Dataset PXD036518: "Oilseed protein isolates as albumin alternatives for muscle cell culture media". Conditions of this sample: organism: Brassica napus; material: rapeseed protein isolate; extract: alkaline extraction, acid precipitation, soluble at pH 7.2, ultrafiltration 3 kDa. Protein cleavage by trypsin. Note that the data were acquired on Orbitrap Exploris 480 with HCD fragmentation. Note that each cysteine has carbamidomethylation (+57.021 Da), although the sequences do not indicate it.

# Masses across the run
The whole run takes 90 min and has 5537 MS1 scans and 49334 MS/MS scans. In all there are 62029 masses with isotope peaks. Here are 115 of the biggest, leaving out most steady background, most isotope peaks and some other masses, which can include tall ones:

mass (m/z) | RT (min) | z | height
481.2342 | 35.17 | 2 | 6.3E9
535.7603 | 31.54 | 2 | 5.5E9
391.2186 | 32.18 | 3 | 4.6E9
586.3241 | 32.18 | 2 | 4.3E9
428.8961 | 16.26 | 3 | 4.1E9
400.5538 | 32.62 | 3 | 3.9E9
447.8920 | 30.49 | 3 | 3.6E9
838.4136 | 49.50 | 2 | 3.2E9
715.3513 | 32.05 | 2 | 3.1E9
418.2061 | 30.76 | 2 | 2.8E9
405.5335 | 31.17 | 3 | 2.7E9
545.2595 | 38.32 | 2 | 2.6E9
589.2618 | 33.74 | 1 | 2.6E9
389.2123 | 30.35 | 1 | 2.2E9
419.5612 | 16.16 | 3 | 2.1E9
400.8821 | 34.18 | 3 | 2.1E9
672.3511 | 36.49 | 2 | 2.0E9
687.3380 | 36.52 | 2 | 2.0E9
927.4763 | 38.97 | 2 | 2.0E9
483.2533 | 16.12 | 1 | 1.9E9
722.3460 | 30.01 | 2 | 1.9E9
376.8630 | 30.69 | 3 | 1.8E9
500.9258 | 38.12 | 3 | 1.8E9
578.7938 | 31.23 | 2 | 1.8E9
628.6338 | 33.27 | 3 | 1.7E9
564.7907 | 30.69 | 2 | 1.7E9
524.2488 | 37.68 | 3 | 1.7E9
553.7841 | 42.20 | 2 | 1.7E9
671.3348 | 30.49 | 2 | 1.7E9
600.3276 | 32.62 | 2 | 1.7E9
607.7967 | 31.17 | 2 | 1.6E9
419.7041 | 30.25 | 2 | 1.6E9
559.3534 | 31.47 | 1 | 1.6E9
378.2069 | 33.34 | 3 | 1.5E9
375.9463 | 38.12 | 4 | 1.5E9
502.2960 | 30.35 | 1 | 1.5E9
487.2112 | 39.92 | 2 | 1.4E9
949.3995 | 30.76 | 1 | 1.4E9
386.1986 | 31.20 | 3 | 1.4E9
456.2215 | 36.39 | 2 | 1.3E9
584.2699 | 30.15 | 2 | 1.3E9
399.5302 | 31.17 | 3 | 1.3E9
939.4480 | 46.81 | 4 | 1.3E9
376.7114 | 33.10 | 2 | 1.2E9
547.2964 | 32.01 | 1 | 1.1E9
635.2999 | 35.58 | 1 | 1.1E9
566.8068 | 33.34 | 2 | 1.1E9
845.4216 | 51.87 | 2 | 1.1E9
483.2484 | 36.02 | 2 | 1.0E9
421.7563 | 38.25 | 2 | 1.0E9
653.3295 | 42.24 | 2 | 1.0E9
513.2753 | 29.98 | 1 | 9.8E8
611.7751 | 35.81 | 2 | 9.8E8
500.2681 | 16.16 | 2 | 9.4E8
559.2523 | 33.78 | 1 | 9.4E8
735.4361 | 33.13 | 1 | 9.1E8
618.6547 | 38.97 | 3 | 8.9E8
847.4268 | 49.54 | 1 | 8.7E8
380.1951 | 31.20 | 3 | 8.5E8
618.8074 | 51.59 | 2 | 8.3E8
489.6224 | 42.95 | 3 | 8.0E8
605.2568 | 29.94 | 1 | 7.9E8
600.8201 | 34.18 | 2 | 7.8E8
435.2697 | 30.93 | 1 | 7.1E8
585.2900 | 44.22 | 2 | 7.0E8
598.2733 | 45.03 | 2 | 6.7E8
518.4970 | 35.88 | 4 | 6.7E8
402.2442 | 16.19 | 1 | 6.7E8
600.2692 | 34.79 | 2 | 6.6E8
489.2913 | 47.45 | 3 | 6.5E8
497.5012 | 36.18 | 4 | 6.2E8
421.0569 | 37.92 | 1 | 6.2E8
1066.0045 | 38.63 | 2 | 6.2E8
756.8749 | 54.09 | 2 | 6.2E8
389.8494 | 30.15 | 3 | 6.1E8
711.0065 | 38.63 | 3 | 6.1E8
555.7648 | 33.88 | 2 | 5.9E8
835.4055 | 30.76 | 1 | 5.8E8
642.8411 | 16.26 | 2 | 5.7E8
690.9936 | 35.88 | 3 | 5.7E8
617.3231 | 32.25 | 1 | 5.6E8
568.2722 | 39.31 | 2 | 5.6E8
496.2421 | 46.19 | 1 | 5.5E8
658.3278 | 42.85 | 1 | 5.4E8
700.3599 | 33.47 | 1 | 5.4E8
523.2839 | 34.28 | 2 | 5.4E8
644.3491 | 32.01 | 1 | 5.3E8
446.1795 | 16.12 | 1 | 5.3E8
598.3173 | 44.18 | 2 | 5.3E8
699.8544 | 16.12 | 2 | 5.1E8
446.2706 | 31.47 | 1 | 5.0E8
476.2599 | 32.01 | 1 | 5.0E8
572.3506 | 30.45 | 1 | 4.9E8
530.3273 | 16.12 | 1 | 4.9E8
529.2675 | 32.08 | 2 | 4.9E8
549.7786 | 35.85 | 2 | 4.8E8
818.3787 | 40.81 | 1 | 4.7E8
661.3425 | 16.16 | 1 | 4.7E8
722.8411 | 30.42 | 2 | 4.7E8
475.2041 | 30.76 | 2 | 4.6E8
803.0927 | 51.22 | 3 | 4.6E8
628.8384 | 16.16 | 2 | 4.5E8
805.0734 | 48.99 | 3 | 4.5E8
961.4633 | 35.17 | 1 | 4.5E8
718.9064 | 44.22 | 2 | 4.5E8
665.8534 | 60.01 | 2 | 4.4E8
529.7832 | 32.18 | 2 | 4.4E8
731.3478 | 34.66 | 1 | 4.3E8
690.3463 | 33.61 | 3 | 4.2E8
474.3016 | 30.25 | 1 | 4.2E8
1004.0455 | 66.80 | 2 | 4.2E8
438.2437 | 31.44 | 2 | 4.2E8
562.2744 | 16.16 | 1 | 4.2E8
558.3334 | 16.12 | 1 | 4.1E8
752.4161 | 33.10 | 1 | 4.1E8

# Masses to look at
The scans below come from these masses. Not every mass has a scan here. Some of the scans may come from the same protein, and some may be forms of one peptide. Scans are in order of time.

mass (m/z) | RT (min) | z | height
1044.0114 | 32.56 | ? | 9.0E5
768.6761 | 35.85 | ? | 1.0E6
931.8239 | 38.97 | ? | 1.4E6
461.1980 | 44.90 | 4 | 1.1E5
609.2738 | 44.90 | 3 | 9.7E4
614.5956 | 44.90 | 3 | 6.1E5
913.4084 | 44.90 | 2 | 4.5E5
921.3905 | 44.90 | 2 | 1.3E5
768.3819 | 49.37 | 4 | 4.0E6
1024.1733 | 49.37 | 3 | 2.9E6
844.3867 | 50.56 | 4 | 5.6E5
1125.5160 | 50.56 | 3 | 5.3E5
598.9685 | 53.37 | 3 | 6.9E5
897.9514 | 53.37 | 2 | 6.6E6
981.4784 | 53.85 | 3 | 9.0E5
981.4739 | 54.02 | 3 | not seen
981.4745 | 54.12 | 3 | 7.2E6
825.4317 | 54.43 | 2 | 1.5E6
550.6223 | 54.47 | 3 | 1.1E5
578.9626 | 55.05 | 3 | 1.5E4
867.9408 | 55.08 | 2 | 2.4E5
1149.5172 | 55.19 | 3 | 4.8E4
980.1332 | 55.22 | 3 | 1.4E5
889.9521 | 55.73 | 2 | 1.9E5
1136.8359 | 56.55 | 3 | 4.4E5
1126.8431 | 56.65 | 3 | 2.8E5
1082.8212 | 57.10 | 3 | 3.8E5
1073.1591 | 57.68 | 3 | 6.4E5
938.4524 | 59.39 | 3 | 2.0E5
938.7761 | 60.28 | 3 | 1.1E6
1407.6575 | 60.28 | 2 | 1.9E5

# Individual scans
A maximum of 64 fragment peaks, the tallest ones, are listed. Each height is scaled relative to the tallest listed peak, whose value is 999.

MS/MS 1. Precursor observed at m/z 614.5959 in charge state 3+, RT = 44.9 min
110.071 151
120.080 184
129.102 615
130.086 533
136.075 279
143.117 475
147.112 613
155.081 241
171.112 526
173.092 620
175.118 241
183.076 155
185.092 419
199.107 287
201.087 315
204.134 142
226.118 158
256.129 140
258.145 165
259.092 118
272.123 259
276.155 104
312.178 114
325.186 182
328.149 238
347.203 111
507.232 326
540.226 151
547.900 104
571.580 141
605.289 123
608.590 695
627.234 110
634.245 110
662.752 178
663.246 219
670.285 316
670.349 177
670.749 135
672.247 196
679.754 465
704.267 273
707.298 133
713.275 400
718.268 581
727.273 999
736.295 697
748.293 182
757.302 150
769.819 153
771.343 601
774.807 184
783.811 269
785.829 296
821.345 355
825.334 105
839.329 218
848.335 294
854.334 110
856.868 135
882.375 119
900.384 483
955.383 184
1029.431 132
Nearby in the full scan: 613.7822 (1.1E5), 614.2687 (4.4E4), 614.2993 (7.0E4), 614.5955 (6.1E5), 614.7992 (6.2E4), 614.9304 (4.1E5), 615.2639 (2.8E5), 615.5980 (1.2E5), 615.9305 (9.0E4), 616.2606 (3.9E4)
Identified fragments: y1 147.112, y2 276.155, y12 2+ 679.754, y13 2+ 736.295, y14 2+ 785.829, y15 2+ 821.345, y15 3+ 547.900, y16 2+ 856.868, y16 3+ 571.580, b2 201.087, b3 272.123, y1-H2O 129.102, y1-NH3 130.086, y2-H2O 258.145, y12-H2O 2+ 670.749, b2-H2O 183.076, a2 173.092, prec-H2O 3+ 608.590
Match: EAAVLGCPACAEGELEK with a calcium ion in place of two protons (+37.947 Da); the site is not settled
Est. probability: 0.90
Competing matches: none
Protein: a variant or close relative of hypothetical protein (BnaC03g61870D, A0A078HF78)

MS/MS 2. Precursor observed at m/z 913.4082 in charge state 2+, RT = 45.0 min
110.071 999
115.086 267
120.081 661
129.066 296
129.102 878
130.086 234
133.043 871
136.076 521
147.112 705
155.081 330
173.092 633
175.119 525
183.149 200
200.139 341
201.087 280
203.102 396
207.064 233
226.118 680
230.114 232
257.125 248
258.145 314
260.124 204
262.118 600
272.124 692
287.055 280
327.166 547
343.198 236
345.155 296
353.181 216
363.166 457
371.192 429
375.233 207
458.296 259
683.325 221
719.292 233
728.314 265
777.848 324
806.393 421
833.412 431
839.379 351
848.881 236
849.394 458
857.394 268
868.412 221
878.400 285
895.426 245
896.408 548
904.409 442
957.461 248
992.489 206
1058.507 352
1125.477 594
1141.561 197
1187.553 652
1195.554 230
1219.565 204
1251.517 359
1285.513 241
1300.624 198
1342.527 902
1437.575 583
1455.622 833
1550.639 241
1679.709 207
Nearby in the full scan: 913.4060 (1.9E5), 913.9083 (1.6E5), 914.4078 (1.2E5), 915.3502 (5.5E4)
Compared with scan 1, the neutral mass is about 15.96 Da lighter. The peaks in common include scan 1's b2, b3 and y1. Shifted by that mass, divided by the ion's charge: scan 1's y13 2+ to 728.314, y14 2+ to 777.848, y16 2+ to 848.881.
Identified fragments: y1 147.112, y10 1125.477, y11 1285.513, y12 1342.527, y13 1455.622, y13 2+ 728.314, y14 2+ 777.848, y16 2+ 848.881, b2 201.087, b3 272.124, b4 371.192, b12 1251.517, b14 1437.575, b16 1679.709, y1-H2O 129.102, y1-NH3 130.086, y2-H2O 258.145, b4-H2O 353.181, b7-H2O 683.325, a2 173.092, a4 343.198, prec-H2O 2+ 904.409, immonium C(cam) 133.043
Match: EAAVLGCPACAEGELEK plus a sodium ion in place of a proton (+21.982 Da), site not determined
Est. probability: 0.90
Competing matches: none
Protein: a variant or close relative of hypothetical protein (BnaC03g61870D, A0A078HF78)

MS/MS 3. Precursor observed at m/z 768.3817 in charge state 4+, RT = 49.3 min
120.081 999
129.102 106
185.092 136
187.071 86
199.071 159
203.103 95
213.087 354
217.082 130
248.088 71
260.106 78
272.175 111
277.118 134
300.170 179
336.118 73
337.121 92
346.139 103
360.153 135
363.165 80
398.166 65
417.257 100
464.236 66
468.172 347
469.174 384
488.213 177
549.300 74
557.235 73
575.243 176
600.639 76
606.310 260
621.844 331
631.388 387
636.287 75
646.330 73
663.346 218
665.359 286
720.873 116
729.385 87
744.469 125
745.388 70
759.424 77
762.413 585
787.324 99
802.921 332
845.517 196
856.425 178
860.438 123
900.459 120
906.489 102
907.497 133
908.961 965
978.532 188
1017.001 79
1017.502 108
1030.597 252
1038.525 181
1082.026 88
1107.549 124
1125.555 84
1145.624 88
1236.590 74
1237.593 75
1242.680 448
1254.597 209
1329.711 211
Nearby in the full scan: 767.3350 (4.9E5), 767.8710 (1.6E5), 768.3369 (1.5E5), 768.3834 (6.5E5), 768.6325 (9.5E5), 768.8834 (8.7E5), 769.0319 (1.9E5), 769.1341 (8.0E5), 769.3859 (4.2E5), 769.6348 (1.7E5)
Identified fragments: y3 417.257, y5 631.388, y6 744.469, y7 845.517, y9 1030.597, y10 1145.624, y11 1242.680, y11 2+ 621.844, y12 1329.711, y12 2+ 665.359, y13 2+ 729.385, y14 2+ 802.921, y15 2+ 860.438, y16 2+ 908.961, y16 3+ 606.310, y18 2+ 1017.001, b5 549.300, b6 663.346, b7 762.413, b9 1038.525, b10 1125.555, b11 1254.597, y1-H2O 129.102, y13-NH3 2+ 720.873, b7-NH3 745.388, b10-H2O 1107.549, b11-H2O 1236.590, internal-SP 185.092, internal-ES-H2O 199.071, internal-TT 203.103, internal-PD 213.087, internal-ES 217.082, internal-FE 277.118, internal-PDF 360.153, internal-TFN 363.165, internal-PN[Deamidated]GQ 398.166, internal-PDFQ 488.213, internal-PDFQS 575.243, immonium F 120.081, y18 2+ isotope 1017.502, b11-H2O isotope 1237.593
Match: KATTFNVFESQ[Deamidated]PDFQSPN[Deamidated]GQTITINRK
Est. probability: 0.98
Competing matches: none
Protein: a variant or close relative of hypothetical protein (BnaC03g61870D, A0A078HF78)

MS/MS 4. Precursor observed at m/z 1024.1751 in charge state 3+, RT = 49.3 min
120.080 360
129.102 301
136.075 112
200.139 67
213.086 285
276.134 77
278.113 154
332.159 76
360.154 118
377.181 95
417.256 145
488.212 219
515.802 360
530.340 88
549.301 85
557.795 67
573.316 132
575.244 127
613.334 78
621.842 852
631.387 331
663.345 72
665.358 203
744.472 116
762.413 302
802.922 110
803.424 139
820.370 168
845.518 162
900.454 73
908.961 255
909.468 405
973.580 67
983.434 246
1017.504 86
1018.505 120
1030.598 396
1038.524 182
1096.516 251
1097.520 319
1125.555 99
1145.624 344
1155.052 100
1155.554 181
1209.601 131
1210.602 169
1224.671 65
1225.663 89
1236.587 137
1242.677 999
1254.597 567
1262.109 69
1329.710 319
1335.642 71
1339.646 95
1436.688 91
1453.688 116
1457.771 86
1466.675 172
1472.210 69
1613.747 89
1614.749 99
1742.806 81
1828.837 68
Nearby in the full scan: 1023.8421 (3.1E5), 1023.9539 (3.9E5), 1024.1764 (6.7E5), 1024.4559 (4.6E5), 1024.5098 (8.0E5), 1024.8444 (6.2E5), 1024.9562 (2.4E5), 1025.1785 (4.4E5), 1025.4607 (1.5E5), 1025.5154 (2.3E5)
The same neutral mass as scan 3, at another charge and at about the same time. The peaks in common include scan 3's y9, y10, y11, y11 2+, y12, y12 2+, y14 2+ and y16 2+.
Identified fragments: y3 417.256, y4 530.340, y5 631.387, y6 744.472, y7 845.518, y8 973.580, y9 1030.598, y9 2+ 515.802, y10 1145.624, y10 2+ 573.316, y11 1242.677, y11 2+ 621.842, y12 1329.710, y12 2+ 665.358, y13 1457.771, y14 2+ 802.922, y16 2+ 908.961, y20 2+ 1155.052, b2 200.139, b5 549.301, b6 663.345, b7 762.413, b9 1038.524, b10 1125.555, b11 1254.597, b13 1466.675, b14 1613.747, b16 1828.837, y1-H2O 129.102, y11-H2O 1224.671, y11-NH3 2+ 613.334, y16-NH3 2+ 900.454, b11-H2O 1236.587, b26-H2O 2+ 1453.688, prec-NH3 3+ 1018.505, internal-PD 213.086, internal-FQ 276.134, internal-PDF 360.154, internal-PDFQ 488.212, internal-PDFQS 575.244, immonium F 120.080, y14 2+ isotope 803.424, y16 2+ isotope 909.468, y20 2+ isotope 1155.554, b14 isotope 1614.749
Match: KATTFNVFESQ[Deamidated]PDFQSPN[Deamidated]GQTITINRK
Est. probability: 0.99
Competing matches: none
Protein: a variant or close relative of hypothetical protein (BnaC03g61870D, A0A078HF78)

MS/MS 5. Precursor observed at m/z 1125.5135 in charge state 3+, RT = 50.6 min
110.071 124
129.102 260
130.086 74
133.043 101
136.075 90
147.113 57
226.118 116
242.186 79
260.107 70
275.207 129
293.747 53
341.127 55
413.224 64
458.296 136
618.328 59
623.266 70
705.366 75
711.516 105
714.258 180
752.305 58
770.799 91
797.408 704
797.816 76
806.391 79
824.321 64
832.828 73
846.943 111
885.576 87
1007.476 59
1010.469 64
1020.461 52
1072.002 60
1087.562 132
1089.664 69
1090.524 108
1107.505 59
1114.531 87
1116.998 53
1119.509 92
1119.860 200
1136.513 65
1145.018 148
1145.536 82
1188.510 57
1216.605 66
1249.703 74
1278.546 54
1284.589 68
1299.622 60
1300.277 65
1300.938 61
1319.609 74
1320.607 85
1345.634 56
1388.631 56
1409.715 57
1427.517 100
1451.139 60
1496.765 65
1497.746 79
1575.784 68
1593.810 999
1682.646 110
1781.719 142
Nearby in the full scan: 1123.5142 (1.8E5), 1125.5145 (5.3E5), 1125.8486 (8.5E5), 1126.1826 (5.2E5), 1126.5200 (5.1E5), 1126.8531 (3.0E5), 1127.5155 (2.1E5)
Identified fragments: y1 147.113, y2 275.207, y6 711.516, y8 885.576, y10 1089.664, y11 1249.703, y12 1409.715, y12 2+ 705.366, y13 1496.765, y14 1593.810, y14 2+ 797.408, y15 2+ 846.943, b5 623.266, b6 752.305, b12 1427.517, b12 2+ 714.258, b13 2+ 770.799, b16 1781.719, y1-H2O 129.102, y1-NH3 130.086, b15-H2O 2+ 832.828, prec-H2O 3+ 1119.509, internal-IK 242.186, immonium C(cam) 133.043, immonium Y 136.075
Match: YDKTDESDENDDLAAVPSCCGFSSPLLIKK
Est. probability: 0.90
Competing matches: none
Protein: hypothetical protein (BnaC03g61870D, A0A078HF78)

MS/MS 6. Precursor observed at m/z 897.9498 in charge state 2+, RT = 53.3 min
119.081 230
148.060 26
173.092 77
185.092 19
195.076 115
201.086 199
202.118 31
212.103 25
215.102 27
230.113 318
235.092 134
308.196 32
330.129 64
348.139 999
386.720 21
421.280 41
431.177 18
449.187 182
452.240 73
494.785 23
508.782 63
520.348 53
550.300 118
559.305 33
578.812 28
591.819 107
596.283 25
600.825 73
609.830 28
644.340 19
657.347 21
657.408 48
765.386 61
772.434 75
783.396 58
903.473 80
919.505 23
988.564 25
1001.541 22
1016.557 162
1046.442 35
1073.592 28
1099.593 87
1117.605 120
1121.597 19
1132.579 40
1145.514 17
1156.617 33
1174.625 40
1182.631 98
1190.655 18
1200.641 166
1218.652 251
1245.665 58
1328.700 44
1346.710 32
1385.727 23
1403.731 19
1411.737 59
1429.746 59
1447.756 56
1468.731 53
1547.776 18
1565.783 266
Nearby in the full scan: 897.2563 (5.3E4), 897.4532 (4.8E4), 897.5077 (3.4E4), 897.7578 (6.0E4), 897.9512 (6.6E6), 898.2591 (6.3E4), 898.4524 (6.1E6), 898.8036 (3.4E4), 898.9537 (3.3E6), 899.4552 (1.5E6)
Identified fragments: y1 148.060, y2 235.092, y3 348.139, y4 449.187, y9 1046.442, y10 1145.514, y13 1468.731, y14 1565.783, y14 2+ 783.396, b2 230.113, b9 1001.541, b10 1132.579, b11 1245.665, b12 1346.710, b13 1447.756, y3-H2O 330.129, y4-H2O 431.177, y14-H2O 1547.776, b2-H2O 212.103, b12-H2O 1328.700, b13-H2O 1429.746, a2 202.118, internal-P[Oxidation]S-CO 173.092, internal-P[Oxidation]S 201.086, internal-TP[Oxidation] 215.102, internal-PPL 308.196, internal-PPLI 421.280, internal-PPLIV 520.348, internal-PPLIVH 657.408
Match: TQPPLIVHDMLTTP[Oxidation]SE
Est. probability: 0.85
Competing matches: none
Protein: a variant or close relative of hypothetical protein (BnaC03g61870D, A0A078HF78)

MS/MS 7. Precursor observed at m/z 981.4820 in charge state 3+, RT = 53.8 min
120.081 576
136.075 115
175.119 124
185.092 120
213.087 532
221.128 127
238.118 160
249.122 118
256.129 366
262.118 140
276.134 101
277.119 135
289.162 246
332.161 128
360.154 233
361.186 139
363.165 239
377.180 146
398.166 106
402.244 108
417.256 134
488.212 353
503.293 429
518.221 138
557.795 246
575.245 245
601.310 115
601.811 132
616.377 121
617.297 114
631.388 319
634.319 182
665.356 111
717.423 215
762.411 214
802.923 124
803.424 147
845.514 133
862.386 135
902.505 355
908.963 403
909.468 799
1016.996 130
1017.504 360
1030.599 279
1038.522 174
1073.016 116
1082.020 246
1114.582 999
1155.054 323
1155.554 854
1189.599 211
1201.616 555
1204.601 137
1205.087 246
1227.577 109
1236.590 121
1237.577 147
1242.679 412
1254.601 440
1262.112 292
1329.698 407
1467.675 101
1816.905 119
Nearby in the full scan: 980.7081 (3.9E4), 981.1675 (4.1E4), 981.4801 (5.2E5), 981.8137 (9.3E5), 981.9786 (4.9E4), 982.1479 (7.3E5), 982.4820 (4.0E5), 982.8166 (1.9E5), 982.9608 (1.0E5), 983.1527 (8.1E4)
Against scan 3, this peptide measures about 128.07 Da lighter. Shared peaks include scan 3's y7, y9, y11, y12, y12 2+, y14 2+, y16 2+ and y18 2+.
Identified fragments: y3 417.256, y5 631.388, y7 845.514, y9 1030.599, y11 1242.679, y12 1329.698, y12 2+ 665.356, y14 2+ 802.923, y16 1816.905, y16 2+ 908.963, y18 2+ 1016.996, y20 2+ 1155.054, b6 634.319, y19-NH3 2+ 1073.016, b3-H2O 256.129, b5-NH3 518.221, b6-NH3 617.297, internal-PDF 360.154, internal-FNV 361.186, internal-TFN 363.165, internal-PN[Deamidated]GQ 398.166, internal-PDFQ 488.212, internal-PDFQS 575.245, immonium F 120.081, y14 2+ isotope 803.424, y16 2+ isotope 909.468, y20 2+ isotope 1155.554
Match: ATTFNVFESQ[Deamidated]PDFQSPN[Deamidated]GQTITINRK
Est. probability: 0.80
Competing matches: ATTFNVFESQPDFQSPN[Deamidated]GQTITINRK with an M+1 precursor (0.05)
Either deamidation, or the instrument picked a heavier isotope.
Protein: a variant or close relative of hypothetical protein (BnaC03g61870D, A0A078HF78)

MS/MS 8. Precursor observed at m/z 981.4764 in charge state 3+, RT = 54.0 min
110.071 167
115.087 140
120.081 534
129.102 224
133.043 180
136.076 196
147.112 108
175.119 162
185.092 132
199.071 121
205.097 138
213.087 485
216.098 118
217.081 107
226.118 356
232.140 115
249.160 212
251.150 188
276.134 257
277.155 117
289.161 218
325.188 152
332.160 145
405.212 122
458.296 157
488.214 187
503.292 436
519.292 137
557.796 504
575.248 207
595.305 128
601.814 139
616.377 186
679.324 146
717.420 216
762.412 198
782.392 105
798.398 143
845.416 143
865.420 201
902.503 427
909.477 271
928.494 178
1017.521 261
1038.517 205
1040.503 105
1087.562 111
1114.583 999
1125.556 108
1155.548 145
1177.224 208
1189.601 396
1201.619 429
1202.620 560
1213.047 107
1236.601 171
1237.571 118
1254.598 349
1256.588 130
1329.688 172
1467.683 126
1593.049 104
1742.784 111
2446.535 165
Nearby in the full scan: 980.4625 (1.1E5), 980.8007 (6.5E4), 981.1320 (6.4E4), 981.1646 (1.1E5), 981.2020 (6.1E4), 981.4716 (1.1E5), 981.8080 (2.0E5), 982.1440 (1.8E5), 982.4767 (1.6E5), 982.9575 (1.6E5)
Against scan 3, the neutral mass is about 128.09 Da lighter. The peaks in common include that scan's b7, b9, b10 and b11. Shifted by that mass: scan 3's y3 to 289.161 (y2 here), y5 to 503.292 (y4 here), y6 to 616.377 (y5 here), y7 to 717.420 (y6 here), y9 to 902.503 (y8 here).
Identified fragments: y1 175.119, y2 289.161, y4 503.292, y5 616.377, y6 717.420, y8 902.503, y9 1017.521, y10 1114.583, y10 2+ 557.796, y11 1201.619, b7 762.412, b8 909.477, b9 1038.517, b10 1125.556, b11 1254.598, b11-NH3 1237.571, internal-SP 185.092, internal-ES-H2O 199.071, internal-PD 213.087, internal-QS 216.098, internal-ES 217.081, internal-FQ 276.134, internal-PDFQ 488.214, internal-PDFQS 575.248, immonium F 120.081, y11 isotope 1202.620
Match: KATTFNVFESQ[Deamidated]PDFQSPN[Deamidated]GQTITINR
Est. probability: 0.98
Competing matches: none
Protein: a variant or close relative of hypothetical protein (BnaC03g61870D, A0A078HF78)

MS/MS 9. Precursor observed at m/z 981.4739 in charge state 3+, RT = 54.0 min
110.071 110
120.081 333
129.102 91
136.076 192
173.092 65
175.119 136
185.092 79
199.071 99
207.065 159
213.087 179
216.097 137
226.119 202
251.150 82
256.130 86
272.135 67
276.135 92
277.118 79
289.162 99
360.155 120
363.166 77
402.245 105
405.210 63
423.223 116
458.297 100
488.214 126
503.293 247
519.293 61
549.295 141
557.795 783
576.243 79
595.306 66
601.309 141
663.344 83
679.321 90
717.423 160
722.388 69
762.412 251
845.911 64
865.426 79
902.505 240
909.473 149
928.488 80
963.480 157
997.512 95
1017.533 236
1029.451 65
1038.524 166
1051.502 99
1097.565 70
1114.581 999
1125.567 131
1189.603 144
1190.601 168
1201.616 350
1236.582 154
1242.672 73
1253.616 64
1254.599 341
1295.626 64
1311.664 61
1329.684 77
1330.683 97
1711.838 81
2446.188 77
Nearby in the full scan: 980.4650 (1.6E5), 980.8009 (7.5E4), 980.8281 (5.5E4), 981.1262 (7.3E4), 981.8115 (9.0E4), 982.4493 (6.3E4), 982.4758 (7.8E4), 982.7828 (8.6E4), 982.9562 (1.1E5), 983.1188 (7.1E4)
Same precursor as scan 8 and at about the same time. Shared peaks include scan 8's y2, y4, y6, y8, y9, y10, y10 2+ and y11.
Identified fragments: y1 175.119, y2 289.162, y3 402.245, y4 503.293, y6 717.423, y8 902.505, y9 1017.533, y10 1114.581, y10 2+ 557.795, y11 1201.616, y11 2+ 601.309, y12 1329.684, b5 549.295, b6 663.344, b7 762.412, b8 909.473, b9 1038.524, b10 1125.567, b11 1254.599, y2-NH3 272.135, y10-NH3 1097.565, y12-H2O 1311.664, b11-H2O 1236.582, internal-AT 173.092, internal-SP 185.092, internal-PD 213.087, internal-QS 216.097, internal-FQ 276.135, internal-FE 277.118, internal-PDF 360.155, internal-TFN 363.166, internal-PDFQ 488.214, immonium F 120.081, y12 isotope 1330.683
Match: KATTFNVFESQ[Deamidated]PDFQSPN[Deamidated]GQTITINR
Est. probability: 0.85
Competing matches: KATTFNVFESQPDFQSPN[Deamidated]GQTITINR with an M+1 precursor (0.10)
Either deamidation, or the instrument picked a heavier isotope.
Protein: a variant or close relative of hypothetical protein (BnaC03g61870D, A0A078HF78)

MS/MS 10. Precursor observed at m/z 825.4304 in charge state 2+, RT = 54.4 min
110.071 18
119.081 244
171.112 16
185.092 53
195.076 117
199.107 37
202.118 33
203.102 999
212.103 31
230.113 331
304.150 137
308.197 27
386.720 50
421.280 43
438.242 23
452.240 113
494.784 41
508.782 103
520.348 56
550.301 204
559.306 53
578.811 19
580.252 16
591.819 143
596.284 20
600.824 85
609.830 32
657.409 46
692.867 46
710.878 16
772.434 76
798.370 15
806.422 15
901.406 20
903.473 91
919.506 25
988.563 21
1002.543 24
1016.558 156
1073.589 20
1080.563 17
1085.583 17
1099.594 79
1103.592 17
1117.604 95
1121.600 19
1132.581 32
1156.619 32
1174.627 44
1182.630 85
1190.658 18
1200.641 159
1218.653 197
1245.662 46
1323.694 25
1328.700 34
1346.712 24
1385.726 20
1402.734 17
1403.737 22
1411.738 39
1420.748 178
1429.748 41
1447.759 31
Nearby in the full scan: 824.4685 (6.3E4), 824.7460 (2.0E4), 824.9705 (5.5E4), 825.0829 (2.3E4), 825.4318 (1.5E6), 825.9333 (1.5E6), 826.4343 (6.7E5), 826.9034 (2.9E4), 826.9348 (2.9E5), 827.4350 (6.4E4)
Compared with scan 6, the neutral mass is about 145.04 Da lighter. Shared peaks include scan 6's b2, b10, b11, b12 and b13. Moved by the same mass: scan 6's y3 to 203.102 (y2 here), y4 to 304.150 (y3 here), y9 to 901.406 (y8 here), y13 to 1323.694 (y12 here), y14 to 1420.748 (y13 here).
Identified fragments: y2 203.102, y3 304.150, y8 901.406, y12 1323.694, y13 1420.748, y13 2+ 710.878, b2 230.113, b10 1132.581, b11 1245.662, b12 1346.712, b13 1447.759, y2-H2O 185.092, y13-H2O 1402.734, b2-H2O 212.103, b12-H2O 1328.700, b13-H2O 1429.748, a2 202.118, internal-TP-CO 171.112, internal-TP 199.107, internal-PPL 308.197, internal-PPLI 421.280, internal-PPLIV 520.348, internal-PPLIVH 657.409, immonium H 110.071, y13-H2O isotope 1403.737
Match: TQPPLIVHDMLTTPS
Est. probability: 0.99
Competing matches: none
Protein: a variant or close relative of hypothetical protein (BnaC03g61870D, A0A078HF78)

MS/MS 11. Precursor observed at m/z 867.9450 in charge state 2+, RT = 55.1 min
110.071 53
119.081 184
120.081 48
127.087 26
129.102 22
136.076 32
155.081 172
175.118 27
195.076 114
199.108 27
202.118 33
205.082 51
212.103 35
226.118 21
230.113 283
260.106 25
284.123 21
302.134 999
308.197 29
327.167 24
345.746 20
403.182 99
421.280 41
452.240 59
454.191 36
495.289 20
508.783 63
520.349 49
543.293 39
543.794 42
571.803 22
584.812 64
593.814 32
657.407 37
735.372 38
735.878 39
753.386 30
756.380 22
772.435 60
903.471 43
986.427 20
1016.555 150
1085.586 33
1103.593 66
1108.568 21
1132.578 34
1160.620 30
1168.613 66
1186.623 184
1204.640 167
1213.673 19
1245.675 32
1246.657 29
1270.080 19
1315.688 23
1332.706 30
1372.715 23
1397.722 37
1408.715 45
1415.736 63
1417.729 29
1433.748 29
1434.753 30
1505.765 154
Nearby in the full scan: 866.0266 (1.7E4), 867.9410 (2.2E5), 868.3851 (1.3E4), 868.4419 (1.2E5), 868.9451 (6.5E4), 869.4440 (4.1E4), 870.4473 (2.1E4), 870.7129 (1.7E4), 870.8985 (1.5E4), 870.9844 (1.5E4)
Identified fragments: y2 205.082, y3 302.134, y4 403.182, y9 986.427, y13 1408.715, y14 1505.765, y14 2+ 753.386, b2 230.113, b3 327.167, b10 1132.578, b11 1245.675, b12 1332.706, b13 1433.748, y3-H2O 284.123, b2-H2O 212.103, b13-H2O 1415.736, a2 202.118, internal-PG-CO 127.087, internal-PG 155.081, internal-TP 199.108, internal-QP 226.118, internal-PPL 308.197, internal-PPLI 421.280, internal-PPLIV 520.349, internal-PPLIVH 657.407, immonium H 110.071, b13 isotope 1434.753
Match: TQPPLIVHDMLSTPGE
Est. probability: 0.90
Competing matches: none
Protein: a variant or close relative of hypothetical protein (BnaC03g61870D, A0A078HF78)

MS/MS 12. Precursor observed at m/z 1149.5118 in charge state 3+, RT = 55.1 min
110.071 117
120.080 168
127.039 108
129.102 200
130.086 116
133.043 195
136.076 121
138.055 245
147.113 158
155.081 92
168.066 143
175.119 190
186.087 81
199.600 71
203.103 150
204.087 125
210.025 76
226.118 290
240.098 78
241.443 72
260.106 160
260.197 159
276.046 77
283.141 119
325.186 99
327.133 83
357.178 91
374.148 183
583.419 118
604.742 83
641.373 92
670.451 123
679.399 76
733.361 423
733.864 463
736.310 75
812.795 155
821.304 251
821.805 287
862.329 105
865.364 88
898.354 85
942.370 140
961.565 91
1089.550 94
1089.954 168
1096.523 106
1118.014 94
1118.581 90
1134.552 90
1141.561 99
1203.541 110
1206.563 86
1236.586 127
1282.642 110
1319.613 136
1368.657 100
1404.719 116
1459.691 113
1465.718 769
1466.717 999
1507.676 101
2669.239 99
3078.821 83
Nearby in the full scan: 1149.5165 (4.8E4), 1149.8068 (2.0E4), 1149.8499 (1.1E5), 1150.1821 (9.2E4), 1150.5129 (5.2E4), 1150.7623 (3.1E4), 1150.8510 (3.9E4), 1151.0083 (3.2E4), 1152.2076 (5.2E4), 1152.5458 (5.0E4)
Identified fragments: y1 147.113, y2 260.197, y5 583.419, y6 670.451, y9 961.565, y12 1368.657, y13 1465.718, y13 2+ 733.361, b6 736.310, b7 865.364, b14 2+ 821.304, y1-H2O 129.102, y1-NH3 130.086, b14-NH3 2+ 812.795, b15-NH3 2+ 862.329, internal-DVAA 357.178, immonium F 120.080, immonium C(cam) 133.043, y13 2+ isotope 733.864, b14 2+ isotope 821.805, y13 isotope 1466.717
Match: KSEEFDESSDEENDVAAVPSCCGFSSPLLIK
Est. probability: 0.90
Competing matches: none
Protein: a variant or close relative of hypothetical protein (BnaC03g61870D, A0A078HF78)

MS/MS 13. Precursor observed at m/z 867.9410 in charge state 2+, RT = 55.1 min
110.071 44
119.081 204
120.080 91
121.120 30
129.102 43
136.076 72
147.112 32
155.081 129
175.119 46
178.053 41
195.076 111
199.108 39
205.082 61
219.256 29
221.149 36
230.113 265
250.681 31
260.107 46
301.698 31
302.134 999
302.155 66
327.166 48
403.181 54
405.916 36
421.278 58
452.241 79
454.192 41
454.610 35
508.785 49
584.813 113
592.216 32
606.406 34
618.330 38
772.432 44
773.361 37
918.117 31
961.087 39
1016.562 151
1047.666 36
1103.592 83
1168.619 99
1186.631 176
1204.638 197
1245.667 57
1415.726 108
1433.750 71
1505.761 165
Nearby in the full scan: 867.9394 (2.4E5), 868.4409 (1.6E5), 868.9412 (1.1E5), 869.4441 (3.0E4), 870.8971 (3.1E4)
The same precursor as scan 11 and at about the same time. Shared peaks include that scan's b2, b3, b11, b13, y2, y3, y4 and y14.
Identified fragments: y2 205.082, y3 302.134, y4 403.181, y14 1505.761, b2 230.113, b3 327.166, b11 1245.667, b13 1433.750, b13-H2O 1415.726, internal-PG 155.081, internal-TP 199.108, internal-PPLI 421.278, immonium H 110.071
Match: TQPPLIVHDMLSTPGE
Est. probability: 0.80
Competing matches: none
Protein: a variant or close relative of hypothetical protein (BnaC03g61870D, A0A078HF78), if the peptide is right

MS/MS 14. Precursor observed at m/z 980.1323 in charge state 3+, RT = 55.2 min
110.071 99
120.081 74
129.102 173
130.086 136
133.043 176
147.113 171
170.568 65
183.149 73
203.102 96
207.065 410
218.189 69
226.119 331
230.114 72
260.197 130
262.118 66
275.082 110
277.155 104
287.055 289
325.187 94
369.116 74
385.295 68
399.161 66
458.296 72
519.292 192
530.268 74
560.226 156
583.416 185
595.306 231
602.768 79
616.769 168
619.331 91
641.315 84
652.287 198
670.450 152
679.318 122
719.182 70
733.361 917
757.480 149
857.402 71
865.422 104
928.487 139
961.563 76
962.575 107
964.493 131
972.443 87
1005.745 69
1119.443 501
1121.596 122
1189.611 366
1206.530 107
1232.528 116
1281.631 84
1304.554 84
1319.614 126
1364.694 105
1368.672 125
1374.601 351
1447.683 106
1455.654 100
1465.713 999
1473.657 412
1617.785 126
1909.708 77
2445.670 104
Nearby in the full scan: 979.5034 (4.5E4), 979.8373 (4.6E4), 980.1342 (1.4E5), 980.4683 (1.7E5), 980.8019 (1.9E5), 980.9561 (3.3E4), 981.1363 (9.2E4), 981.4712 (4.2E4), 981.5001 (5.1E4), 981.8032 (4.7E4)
Identified fragments: y1 147.113, y2 260.197, y5 583.416, y6 670.450, y7 757.480, y9 961.563, y10 1121.596, y11 1281.631, y11 2+ 641.315, y12 1368.672, y13 1465.713, y13 2+ 733.361, b10 1119.443, b10 2+ 560.226, b11 1232.528, b11 2+ 616.769, b12 2+ 652.287, b13 1374.601, b14 1473.657, y1-H2O 129.102, y1-NH3 130.086, b14-H2O 1455.654, immonium F 120.081, immonium C(cam) 133.043
Match: KSDESVENDDLAAVPSCCGFSSPLLIK
Est. probability: 0.99
Competing matches: none
Protein: a variant or close relative of hypothetical protein (BnaC03g61870D, A0A078HF78)

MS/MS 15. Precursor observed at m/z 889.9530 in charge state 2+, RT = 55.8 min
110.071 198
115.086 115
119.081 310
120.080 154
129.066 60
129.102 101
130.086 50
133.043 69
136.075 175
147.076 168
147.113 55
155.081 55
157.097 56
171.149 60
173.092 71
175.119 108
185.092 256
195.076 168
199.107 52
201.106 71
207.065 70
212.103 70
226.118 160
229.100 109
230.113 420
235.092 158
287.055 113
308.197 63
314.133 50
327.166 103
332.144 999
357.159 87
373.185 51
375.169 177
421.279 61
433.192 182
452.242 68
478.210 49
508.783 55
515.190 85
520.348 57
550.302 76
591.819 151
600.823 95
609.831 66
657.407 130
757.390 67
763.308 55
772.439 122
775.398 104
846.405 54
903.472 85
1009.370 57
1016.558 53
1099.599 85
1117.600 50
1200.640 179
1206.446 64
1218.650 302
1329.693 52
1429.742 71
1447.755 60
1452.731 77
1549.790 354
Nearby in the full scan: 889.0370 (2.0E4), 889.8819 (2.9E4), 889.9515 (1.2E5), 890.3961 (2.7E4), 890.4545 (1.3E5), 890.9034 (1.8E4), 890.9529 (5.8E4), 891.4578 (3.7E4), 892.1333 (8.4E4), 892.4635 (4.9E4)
Relative to scan 6, this peptide measures about 15.99 Da lighter. Recurring here: that scan's b2, b13 and y2. Moved by the same mass, divided by the ion's charge: scan 6's y3 to 332.144, y4 to 433.192, y13 to 1452.731, y14 to 1549.790, y14 2+ to 775.398.
Identified fragments: y2 235.092, y3 332.144, y4 433.192, y13 1452.731, y14 1549.790, y14 2+ 775.398, b2 230.113, b3 327.166, b13 1447.755, y3-H2O 314.133, b2-H2O 212.103, b12-NH3 1329.693, b13-H2O 1429.742, internal-PPL 308.197, internal-PPLI 421.279, internal-PPLIV 520.348, internal-PPLIVH 657.407, immonium H 110.071
Match: TQPPLIVHDMLTTPSE
Est. probability: 0.85
Competing matches: none
Protein: a variant or close relative of hypothetical protein (BnaC03g61870D, A0A078HF78)

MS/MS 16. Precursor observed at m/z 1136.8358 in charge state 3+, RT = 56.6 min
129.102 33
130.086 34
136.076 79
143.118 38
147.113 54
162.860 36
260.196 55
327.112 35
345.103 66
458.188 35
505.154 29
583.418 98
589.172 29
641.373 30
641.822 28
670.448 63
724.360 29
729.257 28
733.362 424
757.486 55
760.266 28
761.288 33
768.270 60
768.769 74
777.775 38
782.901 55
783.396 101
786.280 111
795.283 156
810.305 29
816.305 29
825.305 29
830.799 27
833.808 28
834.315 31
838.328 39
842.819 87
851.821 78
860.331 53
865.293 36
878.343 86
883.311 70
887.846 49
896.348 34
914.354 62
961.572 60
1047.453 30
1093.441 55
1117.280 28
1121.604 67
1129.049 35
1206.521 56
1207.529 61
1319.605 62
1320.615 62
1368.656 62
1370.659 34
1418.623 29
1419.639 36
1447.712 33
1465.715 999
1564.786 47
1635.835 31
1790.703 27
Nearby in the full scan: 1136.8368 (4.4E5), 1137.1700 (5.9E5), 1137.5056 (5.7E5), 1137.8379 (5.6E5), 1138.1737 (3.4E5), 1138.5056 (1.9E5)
Identified fragments: y1 147.113, y2 260.196, y5 583.418, y6 670.448, y7 757.486, y9 961.572, y10 1121.604, y12 1368.656, y13 1465.715, y13 2+ 733.362, y14 1564.786, y14 2+ 782.901, y15 1635.835, b6 914.354, b12 2+ 795.283, b13 2+ 851.821, y1-H2O 129.102, y1-NH3 130.086, y13-H2O 1447.712, y13-H2O 2+ 724.360, b6-H2O 896.348, b11-NH3 2+ 729.257, b12-H2O 2+ 786.280, b13-H2O 2+ 842.819, b14-H2O 2+ 878.343, internal-NDD 345.103, internal-NDDL 458.188, internal-PSCC 505.154, immonium Y 136.076, y14 2+ isotope 783.396
Match: YDK[Hex]TDESDENDDLAAVPSCCGFSSPLLIK
Est. probability: 0.85
Competing matches: none
Protein: hypothetical protein (BnaC03g61870D, A0A078HF78)

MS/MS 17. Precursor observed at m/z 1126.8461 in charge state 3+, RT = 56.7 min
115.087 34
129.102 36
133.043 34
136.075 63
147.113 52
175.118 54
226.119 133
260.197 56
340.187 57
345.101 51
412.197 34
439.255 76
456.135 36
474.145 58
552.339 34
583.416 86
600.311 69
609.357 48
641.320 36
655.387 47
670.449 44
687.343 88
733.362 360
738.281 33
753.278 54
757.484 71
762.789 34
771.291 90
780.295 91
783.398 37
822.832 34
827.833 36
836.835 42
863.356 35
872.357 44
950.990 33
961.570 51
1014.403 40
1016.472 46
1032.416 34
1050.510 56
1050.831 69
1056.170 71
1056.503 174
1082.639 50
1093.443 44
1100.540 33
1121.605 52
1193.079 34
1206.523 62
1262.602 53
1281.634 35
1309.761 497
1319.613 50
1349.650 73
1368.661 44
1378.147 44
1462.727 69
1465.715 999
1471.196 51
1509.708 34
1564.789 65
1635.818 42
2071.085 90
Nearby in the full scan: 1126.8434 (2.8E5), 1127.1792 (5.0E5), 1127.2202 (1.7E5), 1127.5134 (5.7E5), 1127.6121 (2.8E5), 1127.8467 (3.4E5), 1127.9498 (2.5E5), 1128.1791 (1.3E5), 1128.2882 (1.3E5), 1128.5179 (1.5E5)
Against scan 14, this peptide measures about 440.14 Da heavier. The peaks in common include scan 14's y7, y9, y10, y11, y11 2+, y12, y13 and y13 2+. Shifted by that mass, divided by the ion's charge: that scan's b10 2+ to 780.295 (b12 2+ here), b11 2+ to 836.835 (b13 2+ here), b12 2+ to 872.357 (b14 2+ here).
Identified fragments: y1 147.113, y2 260.197, y5 583.416, y6 670.449, y7 757.484, y9 961.570, y10 1121.605, y11 1281.634, y11 2+ 641.320, y12 1368.661, y13 1465.715, y13 2+ 733.362, y14 1564.789, y15 1635.818, b12 2+ 780.295, b13 2+ 836.835, b14 2+ 872.357, y1-H2O 129.102, b13-H2O 2+ 827.833, b14-H2O 2+ 863.356, internal-NDD 345.101, internal-ENDD 474.145, immonium C(cam) 133.043, immonium Y 136.075
Match: YDK[Hex]SDESVENDDLAAVPSCCGFSSPLLIK
Est. probability: 0.70
Competing matches: none
Protein: a variant or close relative of hypothetical protein (BnaC03g61870D, A0A078HF78), if the peptide is right

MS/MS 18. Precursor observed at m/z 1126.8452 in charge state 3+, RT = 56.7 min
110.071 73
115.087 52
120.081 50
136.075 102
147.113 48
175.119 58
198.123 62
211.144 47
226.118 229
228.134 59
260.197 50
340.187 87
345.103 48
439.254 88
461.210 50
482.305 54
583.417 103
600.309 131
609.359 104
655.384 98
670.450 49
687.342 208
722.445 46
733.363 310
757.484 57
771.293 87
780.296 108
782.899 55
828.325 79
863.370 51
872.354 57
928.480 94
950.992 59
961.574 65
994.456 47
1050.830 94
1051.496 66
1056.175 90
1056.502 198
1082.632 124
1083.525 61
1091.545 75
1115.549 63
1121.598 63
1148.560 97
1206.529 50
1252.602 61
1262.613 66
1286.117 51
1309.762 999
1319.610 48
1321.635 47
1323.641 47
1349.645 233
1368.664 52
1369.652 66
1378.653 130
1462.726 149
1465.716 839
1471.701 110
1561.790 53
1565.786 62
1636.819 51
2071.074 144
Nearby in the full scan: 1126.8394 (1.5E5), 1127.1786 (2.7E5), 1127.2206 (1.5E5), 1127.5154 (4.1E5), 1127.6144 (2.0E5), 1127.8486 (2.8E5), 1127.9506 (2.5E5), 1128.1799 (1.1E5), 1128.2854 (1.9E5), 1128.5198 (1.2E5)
Identified fragments: y1 147.113, y2 260.197, y5 583.417, y6 670.450, y7 757.484, y9 961.574, y10 1121.598, y12 1368.664, y13 1465.716, y13 2+ 733.363, y14 2+ 782.899, b12 2+ 780.296, b14 2+ 872.354, b13-NH3 2+ 828.325, internal-NDD 345.103, immonium F 120.081, immonium Y 136.075
Match: YDK[Hex]SDESVENDDLAAVPSCCGFSSPLLIK
Est. probability: 0.35
Competing matches: none
Protein: a variant or close relative of hypothetical protein (BnaC03g61870D, A0A078HF78), if the peptide is right

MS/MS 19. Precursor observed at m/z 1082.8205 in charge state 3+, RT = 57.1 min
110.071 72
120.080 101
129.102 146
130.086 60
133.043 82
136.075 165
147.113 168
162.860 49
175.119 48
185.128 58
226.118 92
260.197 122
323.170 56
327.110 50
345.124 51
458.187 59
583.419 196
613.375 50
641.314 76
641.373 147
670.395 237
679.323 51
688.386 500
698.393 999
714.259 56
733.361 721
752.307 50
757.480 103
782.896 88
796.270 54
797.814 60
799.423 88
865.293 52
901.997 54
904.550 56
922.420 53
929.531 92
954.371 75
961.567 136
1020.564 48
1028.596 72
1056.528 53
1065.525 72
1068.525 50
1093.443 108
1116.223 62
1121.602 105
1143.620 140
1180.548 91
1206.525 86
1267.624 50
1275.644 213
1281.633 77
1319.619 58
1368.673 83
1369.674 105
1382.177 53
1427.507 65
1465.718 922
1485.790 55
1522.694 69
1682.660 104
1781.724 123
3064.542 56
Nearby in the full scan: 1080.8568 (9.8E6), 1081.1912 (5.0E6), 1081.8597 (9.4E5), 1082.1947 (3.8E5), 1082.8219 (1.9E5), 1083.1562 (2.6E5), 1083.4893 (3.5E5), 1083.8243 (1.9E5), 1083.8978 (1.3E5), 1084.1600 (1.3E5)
Relative to scan 5, this peptide measures about 128.08 Da lighter. The peaks in common include scan 5's b6, b12, b12 2+, b16 and y1. Shifted by that mass, divided by the ion's charge: that scan's y8 to 757.480 (y7 here), y10 to 961.567 (y9 here), y11 to 1121.602 (y10 here), y12 to 1281.633 (y11 here), y12 2+ to 641.314 (y11 2+ here).
Identified fragments: y1 147.113, y2 260.197, y5 583.419, y7 757.480, y8 904.550, y9 961.567, y10 1121.602, y11 1281.633, y11 2+ 641.314, y12 1368.673, y13 1465.718, y13 2+ 733.361, y14 2+ 782.896, b6 752.307, b8 954.371, b12 1427.507, b12 2+ 714.259, b15 1682.660, b16 1781.724, y1-H2O 129.102, y1-NH3 130.086, b14-NH3 2+ 797.814, internal-LA 185.128, internal-PSC-H2O 327.110, internal-PSC 345.124, internal-NDDL 458.187, immonium F 120.080, immonium C(cam) 133.043, immonium Y 136.075, y12 isotope 1369.674
Match: YDKTDESDENDDLAAVPSCCGFSSPLLIK
Est. probability: 0.99
Competing matches: none
Protein: hypothetical protein (BnaC03g61870D, A0A078HF78)

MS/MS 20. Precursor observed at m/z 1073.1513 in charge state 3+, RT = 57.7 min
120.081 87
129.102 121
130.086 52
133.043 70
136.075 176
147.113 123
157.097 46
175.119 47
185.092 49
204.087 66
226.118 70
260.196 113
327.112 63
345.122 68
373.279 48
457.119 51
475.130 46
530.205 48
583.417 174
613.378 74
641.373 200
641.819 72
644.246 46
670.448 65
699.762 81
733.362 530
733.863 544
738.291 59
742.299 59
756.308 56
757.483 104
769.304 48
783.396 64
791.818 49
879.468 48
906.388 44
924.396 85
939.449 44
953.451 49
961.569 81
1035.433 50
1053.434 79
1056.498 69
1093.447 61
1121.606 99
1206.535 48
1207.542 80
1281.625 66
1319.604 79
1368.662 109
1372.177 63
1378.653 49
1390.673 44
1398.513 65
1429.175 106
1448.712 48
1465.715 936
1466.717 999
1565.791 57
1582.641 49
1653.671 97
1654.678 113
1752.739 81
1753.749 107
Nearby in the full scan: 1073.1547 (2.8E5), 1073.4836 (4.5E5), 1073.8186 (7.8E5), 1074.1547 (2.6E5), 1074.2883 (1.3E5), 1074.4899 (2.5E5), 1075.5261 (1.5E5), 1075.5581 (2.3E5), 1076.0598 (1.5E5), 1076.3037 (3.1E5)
Compared with scan 14, the neutral mass is about 279.06 Da heavier. The peaks in common include that scan's y6, y7, y9, y10, y11, y12, y13 and y13 2+. Shifted by that mass, divided by the ion's charge: that scan's b10 to 1398.513 (b12 here), b10 2+ to 699.762 (b12 2+ here), b11 2+ to 756.308 (b13 2+ here), b12 2+ to 791.818 (b14 2+ here), b13 to 1653.671 (b15 here).
Identified fragments: y1 147.113, y2 260.196, y3 373.279, y5 583.417, y6 670.448, y7 757.483, y9 961.569, y10 1121.606, y11 1281.625, y12 1368.662, y13 1465.715, y13 2+ 733.362, b6 738.291, b8 924.396, b9 1053.434, b12 1398.513, b12 2+ 699.762, b13 2+ 756.308, b14 1582.641, b14 2+ 791.818, b15 1653.671, b16 1752.739, y1-H2O 129.102, y1-NH3 130.086, b8-H2O 906.388, b9-H2O 1035.433, internal-PS-CO 157.097, internal-PS 185.092, internal-PSC-H2O 327.112, internal-PSC 345.122, internal-EN[Deamidated]DD 475.130, immonium F 120.081, immonium C(cam) 133.043, immonium Y 136.075, y13 2+ isotope 733.863, y13 isotope 1466.717, b15 isotope 1654.678, b16 isotope 1753.749
Match: YDKSDESVEN[Deamidated]DDLAAVPSCCGFSSPLLIK
Est. probability: 0.95
Competing matches: none
Protein: a variant or close relative of hypothetical protein (BnaC03g61870D, A0A078HF78)

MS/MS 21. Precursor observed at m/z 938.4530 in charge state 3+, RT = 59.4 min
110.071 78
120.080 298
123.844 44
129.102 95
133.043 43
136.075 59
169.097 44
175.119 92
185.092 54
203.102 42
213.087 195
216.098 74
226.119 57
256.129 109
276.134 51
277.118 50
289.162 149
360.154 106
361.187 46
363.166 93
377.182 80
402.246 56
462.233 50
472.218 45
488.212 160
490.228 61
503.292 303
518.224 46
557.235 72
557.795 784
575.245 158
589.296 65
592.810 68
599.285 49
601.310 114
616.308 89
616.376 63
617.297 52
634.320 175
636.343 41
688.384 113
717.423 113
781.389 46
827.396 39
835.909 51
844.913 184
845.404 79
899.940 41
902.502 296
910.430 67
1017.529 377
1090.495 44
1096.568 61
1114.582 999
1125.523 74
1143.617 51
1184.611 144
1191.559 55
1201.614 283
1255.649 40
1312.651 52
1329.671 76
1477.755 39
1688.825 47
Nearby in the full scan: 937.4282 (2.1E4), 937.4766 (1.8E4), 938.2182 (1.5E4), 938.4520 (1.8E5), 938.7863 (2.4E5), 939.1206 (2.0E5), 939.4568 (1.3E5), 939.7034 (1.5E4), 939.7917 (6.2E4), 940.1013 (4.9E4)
Compared with scan 9, the neutral mass is about 129.06 Da lighter. Shared peaks include that scan's y6, y8, y9, y10, y10 2+, y11, y11 2+ and y12. Moved by the same mass: that scan's b11 to 1125.523 (b10 here).
Identified fragments: y1 175.119, y2 289.162, y3 402.246, y4 503.292, y5 616.376, y6 717.423, y8 902.502, y9 1017.529, y10 1114.582, y10 2+ 557.795, y11 1201.614, y11 2+ 601.310, y12 1329.671, y15 1688.825, y15 2+ 844.913, b6 634.320, b7 781.389, b8 910.430, b10 1125.523, y10-H2O 1096.568, y12-NH3 1312.651, y15-H2O 2+ 835.909, y16-H2O 2+ 899.940, b3-H2O 256.129, b5-NH3 518.224, b6-H2O 616.308, b6-NH3 617.297, internal-SP 185.092, internal-TT 203.102, internal-PD 213.087, internal-SQ 216.098, internal-QP 226.119, internal-FQ 276.134, internal-FE 277.118, internal-PDF 360.154, internal-FNV 361.187, internal-TFN 363.166, internal-TFNV 462.233, internal-QPDF 488.212, internal-NVFE 490.228, internal-PDFQS 575.245, immonium F 120.080
Match: ATTFNVFESQPDFQSPN[Deamidated]GQTITINR
Est. probability: 0.99
Competing matches: none
Protein: a variant or close relative of hypothetical protein (BnaC03g61870D, A0A078HF78)

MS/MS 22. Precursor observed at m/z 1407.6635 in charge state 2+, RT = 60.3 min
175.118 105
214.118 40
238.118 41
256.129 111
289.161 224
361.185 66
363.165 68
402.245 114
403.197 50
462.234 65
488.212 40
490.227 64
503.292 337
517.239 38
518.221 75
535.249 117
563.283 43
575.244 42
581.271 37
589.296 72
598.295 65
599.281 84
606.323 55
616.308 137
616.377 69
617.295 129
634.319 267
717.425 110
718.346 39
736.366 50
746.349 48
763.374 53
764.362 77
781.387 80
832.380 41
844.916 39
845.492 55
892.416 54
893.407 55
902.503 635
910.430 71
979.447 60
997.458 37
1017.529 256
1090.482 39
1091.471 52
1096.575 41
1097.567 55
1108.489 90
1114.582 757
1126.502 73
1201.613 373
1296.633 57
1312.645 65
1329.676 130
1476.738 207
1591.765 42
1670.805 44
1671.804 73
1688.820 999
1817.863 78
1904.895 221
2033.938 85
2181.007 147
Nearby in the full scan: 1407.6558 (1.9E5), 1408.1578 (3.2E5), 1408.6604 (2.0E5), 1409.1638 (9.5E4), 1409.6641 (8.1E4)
Compared with scan 21, this peptide measures about 0.98 Da heavier. Recurring here: that scan's y6, y8, y9, y10, y11, y12, y15 and y15 2+. Moved by the same mass: scan 21's b10 to 1126.502.
Identified fragments: y1 175.118, y2 289.161, y3 402.245, y4 503.292, y5 616.377, y6 717.425, y8 902.503, y9 1017.529, y10 1114.582, y11 1201.613, y12 1329.676, y13 1476.738, y14 1591.765, y15 1688.820, y15 2+ 844.916, y16 1817.863, y17 1904.895, y18 2033.938, y19 2181.007, b5 535.249, b6 634.319, b7 781.387, b8 910.430, b9 997.458, b10 1126.502, y10-H2O 1096.575, y12-NH3 1312.645, y15-H2O 1670.805, y15-NH3 1671.804, b3-H2O 256.129, b4-H2O 403.197, b5-H2O 517.239, b5-NH3 518.221, b6-H2O 616.308, b6-NH3 617.295, b7-H2O 763.374, b7-NH3 764.362, b8-H2O 892.416, b8-NH3 893.407, b9-H2O 979.447, b10-H2O 1108.489, a6 606.323, internal-NV 214.118, internal-FNV 361.185, internal-TFN 363.165, internal-TFNV 462.234, internal-PDFQ 488.212, internal-NVFE 490.227, internal-PDFQS 575.244
Match: ATTFNVFESQ[Deamidated]PDFQSPN[Deamidated]GQTITINR
Est. probability: 0.99
Competing matches: none
Protein: a variant or close relative of hypothetical protein (BnaC03g61870D, A0A078HF78)

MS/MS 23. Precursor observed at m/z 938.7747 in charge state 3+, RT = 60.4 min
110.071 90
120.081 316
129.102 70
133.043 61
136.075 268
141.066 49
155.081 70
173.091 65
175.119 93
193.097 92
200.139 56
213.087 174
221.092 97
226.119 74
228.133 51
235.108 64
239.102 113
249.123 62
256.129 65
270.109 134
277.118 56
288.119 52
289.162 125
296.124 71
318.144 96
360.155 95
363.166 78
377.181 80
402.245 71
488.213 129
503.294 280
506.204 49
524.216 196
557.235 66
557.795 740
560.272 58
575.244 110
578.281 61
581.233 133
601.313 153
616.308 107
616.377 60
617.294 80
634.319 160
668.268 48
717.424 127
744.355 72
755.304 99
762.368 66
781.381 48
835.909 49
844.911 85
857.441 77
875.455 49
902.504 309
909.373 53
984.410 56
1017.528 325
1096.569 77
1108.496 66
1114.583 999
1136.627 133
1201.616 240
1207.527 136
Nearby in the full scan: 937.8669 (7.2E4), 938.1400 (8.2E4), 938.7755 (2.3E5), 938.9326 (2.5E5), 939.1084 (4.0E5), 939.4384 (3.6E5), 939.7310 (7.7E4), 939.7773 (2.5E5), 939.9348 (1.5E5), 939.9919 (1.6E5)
Same neutral mass as scan 22, in a different charge state and at about the same time. The peaks in common include that scan's y4, y5, y6, y8, y9, y10, y11 and y15 2+.
Identified fragments: y1 175.119, y2 289.162, y3 402.245, y4 503.294, y5 616.377, y6 717.424, y8 902.504, y9 1017.528, y10 1114.583, y10 2+ 557.795, y11 1201.616, y11 2+ 601.313, y15 2+ 844.911, b2 173.091, b6 634.319, b7 781.381, y10-H2O 1096.569, y15-H2O 2+ 835.909, b2-H2O 155.081, b3-H2O 256.129, b6-H2O 616.308, b6-NH3 617.294, b10-H2O 1108.496, internal-IN-CO 200.139, internal-PD 213.087, internal-IN 228.133, internal-TF 249.123, internal-PN[Deamidated]G 270.109, internal-FE 277.118, internal-PDF 360.155, internal-TFN 363.166, internal-PDFQ 488.213, internal-PDFQS 575.244, immonium F 120.081
Match: ATTFNVFESQ[Deamidated]PDFQSPN[Deamidated]GQTITINR
Est. probability: 0.85
Competing matches: ATTFNVFESQPDFQSPN[Deamidated]GQTITINR with an M+1 precursor (0.10)
Either deamidation, or the instrument picked a heavier isotope.
Protein: a variant or close relative of hypothetical protein (BnaC03g61870D, A0A078HF78)

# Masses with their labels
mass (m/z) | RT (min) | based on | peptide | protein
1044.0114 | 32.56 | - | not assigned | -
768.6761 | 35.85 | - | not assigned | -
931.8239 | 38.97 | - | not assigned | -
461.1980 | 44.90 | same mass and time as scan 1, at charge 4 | EAAVLGCPACAEGELEK plus a calcium ion in place of two protons (+37.947 Da), site not determined | a variant or close relative of hypothetical protein (A0A078HF78)
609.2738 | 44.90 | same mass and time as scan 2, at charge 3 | EAAVLGCPACAEGELEK, carrying a sodium ion in place of a proton (+21.982 Da) at an undetermined site | a variant or close relative of hypothetical protein (A0A078HF78)
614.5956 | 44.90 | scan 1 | EAAVLGCPACAEGELEK and a calcium ion in place of two protons (+37.947 Da), position not fixed by the fragments | a variant or close relative of hypothetical protein (A0A078HF78)
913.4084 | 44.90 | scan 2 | EAAVLGCPACAEGELEK, carrying a sodium ion in place of a proton (+21.982 Da) at an undetermined site | a variant or close relative of hypothetical protein (A0A078HF78)
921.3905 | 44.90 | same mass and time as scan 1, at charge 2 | EAAVLGCPACAEGELEK with a calcium ion in place of two protons (+37.947 Da); the site is not settled | a variant or close relative of hypothetical protein (A0A078HF78)
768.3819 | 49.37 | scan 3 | KATTFNVFESQ[Deamidated]PDFQSPN[Deamidated]GQTITINRK | a variant or close relative of hypothetical protein (A0A078HF78)
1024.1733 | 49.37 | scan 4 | KATTFNVFESQ[Deamidated]PDFQSPN[Deamidated]GQTITINRK | a variant or close relative of hypothetical protein (A0A078HF78)
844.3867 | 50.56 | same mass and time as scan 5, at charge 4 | YDKTDESDENDDLAAVPSCCGFSSPLLIKK | hypothetical protein (A0A078HF78)
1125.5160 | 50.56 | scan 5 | YDKTDESDENDDLAAVPSCCGFSSPLLIKK | hypothetical protein (A0A078HF78)
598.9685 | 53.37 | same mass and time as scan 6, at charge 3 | TQPPLIVHDMLTTP[Oxidation]SE | a variant or close relative of hypothetical protein (A0A078HF78)
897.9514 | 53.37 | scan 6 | TQPPLIVHDMLTTP[Oxidation]SE | a variant or close relative of hypothetical protein (A0A078HF78)
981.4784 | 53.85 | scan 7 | ATTFNVFESQ[Deamidated]PDFQSPN[Deamidated]GQTITINRK (uncertain) | a variant or close relative of hypothetical protein (A0A078HF78)
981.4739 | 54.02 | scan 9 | KATTFNVFESQ[Deamidated]PDFQSPN[Deamidated]GQTITINR | a variant or close relative of hypothetical protein (A0A078HF78)
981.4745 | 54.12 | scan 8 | KATTFNVFESQ[Deamidated]PDFQSPN[Deamidated]GQTITINR | a variant or close relative of hypothetical protein (A0A078HF78)
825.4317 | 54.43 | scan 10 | TQPPLIVHDMLTTPS | a variant or close relative of hypothetical protein (A0A078HF78)
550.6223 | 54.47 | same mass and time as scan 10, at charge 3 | TQPPLIVHDMLTTPS | a variant or close relative of hypothetical protein (A0A078HF78)
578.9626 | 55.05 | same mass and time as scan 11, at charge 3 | TQPPLIVHDMLSTPGE | a variant or close relative of hypothetical protein (A0A078HF78)
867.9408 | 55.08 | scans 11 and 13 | TQPPLIVHDMLSTPGE | a variant or close relative of hypothetical protein (A0A078HF78)
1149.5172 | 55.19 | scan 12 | KSEEFDESSDEENDVAAVPSCCGFSSPLLIK | a variant or close relative of hypothetical protein (A0A078HF78)
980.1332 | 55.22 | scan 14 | KSDESVENDDLAAVPSCCGFSSPLLIK | a variant or close relative of hypothetical protein (A0A078HF78)
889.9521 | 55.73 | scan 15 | TQPPLIVHDMLTTPSE | a variant or close relative of hypothetical protein (A0A078HF78)
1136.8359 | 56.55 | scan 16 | YDK[Hex]TDESDENDDLAAVPSCCGFSSPLLIK | hypothetical protein (A0A078HF78)
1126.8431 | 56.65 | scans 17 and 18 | YDK[Hex]SDESVENDDLAAVPSCCGFSSPLLIK (uncertain) | a variant or close relative of hypothetical protein (A0A078HF78), if the peptide is right
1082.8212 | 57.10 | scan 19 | YDKTDESDENDDLAAVPSCCGFSSPLLIK | hypothetical protein (A0A078HF78)
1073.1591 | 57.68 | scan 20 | YDKSDESVEN[Deamidated]DDLAAVPSCCGFSSPLLIK | a variant or close relative of hypothetical protein (A0A078HF78)
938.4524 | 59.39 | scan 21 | ATTFNVFESQPDFQSPN[Deamidated]GQTITINR | a variant or close relative of hypothetical protein (A0A078HF78)
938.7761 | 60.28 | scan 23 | ATTFNVFESQ[Deamidated]PDFQSPN[Deamidated]GQTITINR | a variant or close relative of hypothetical protein (A0A078HF78)
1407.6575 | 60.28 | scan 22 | ATTFNVFESQ[Deamidated]PDFQSPN[Deamidated]GQTITINR | a variant or close relative of hypothetical protein (A0A078HF78)

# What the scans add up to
- Scans 1, 2, 3, 4, 5, 6, 7, 8, 9, 10, 11, 12, 14, 15, 16, 19, 20, 21, 22 and 23: 13 peptides of hypothetical protein (BnaC03g61870D, A0A078HF78) or of its close relatives. Scans 13, 17 and 18 may belong here too.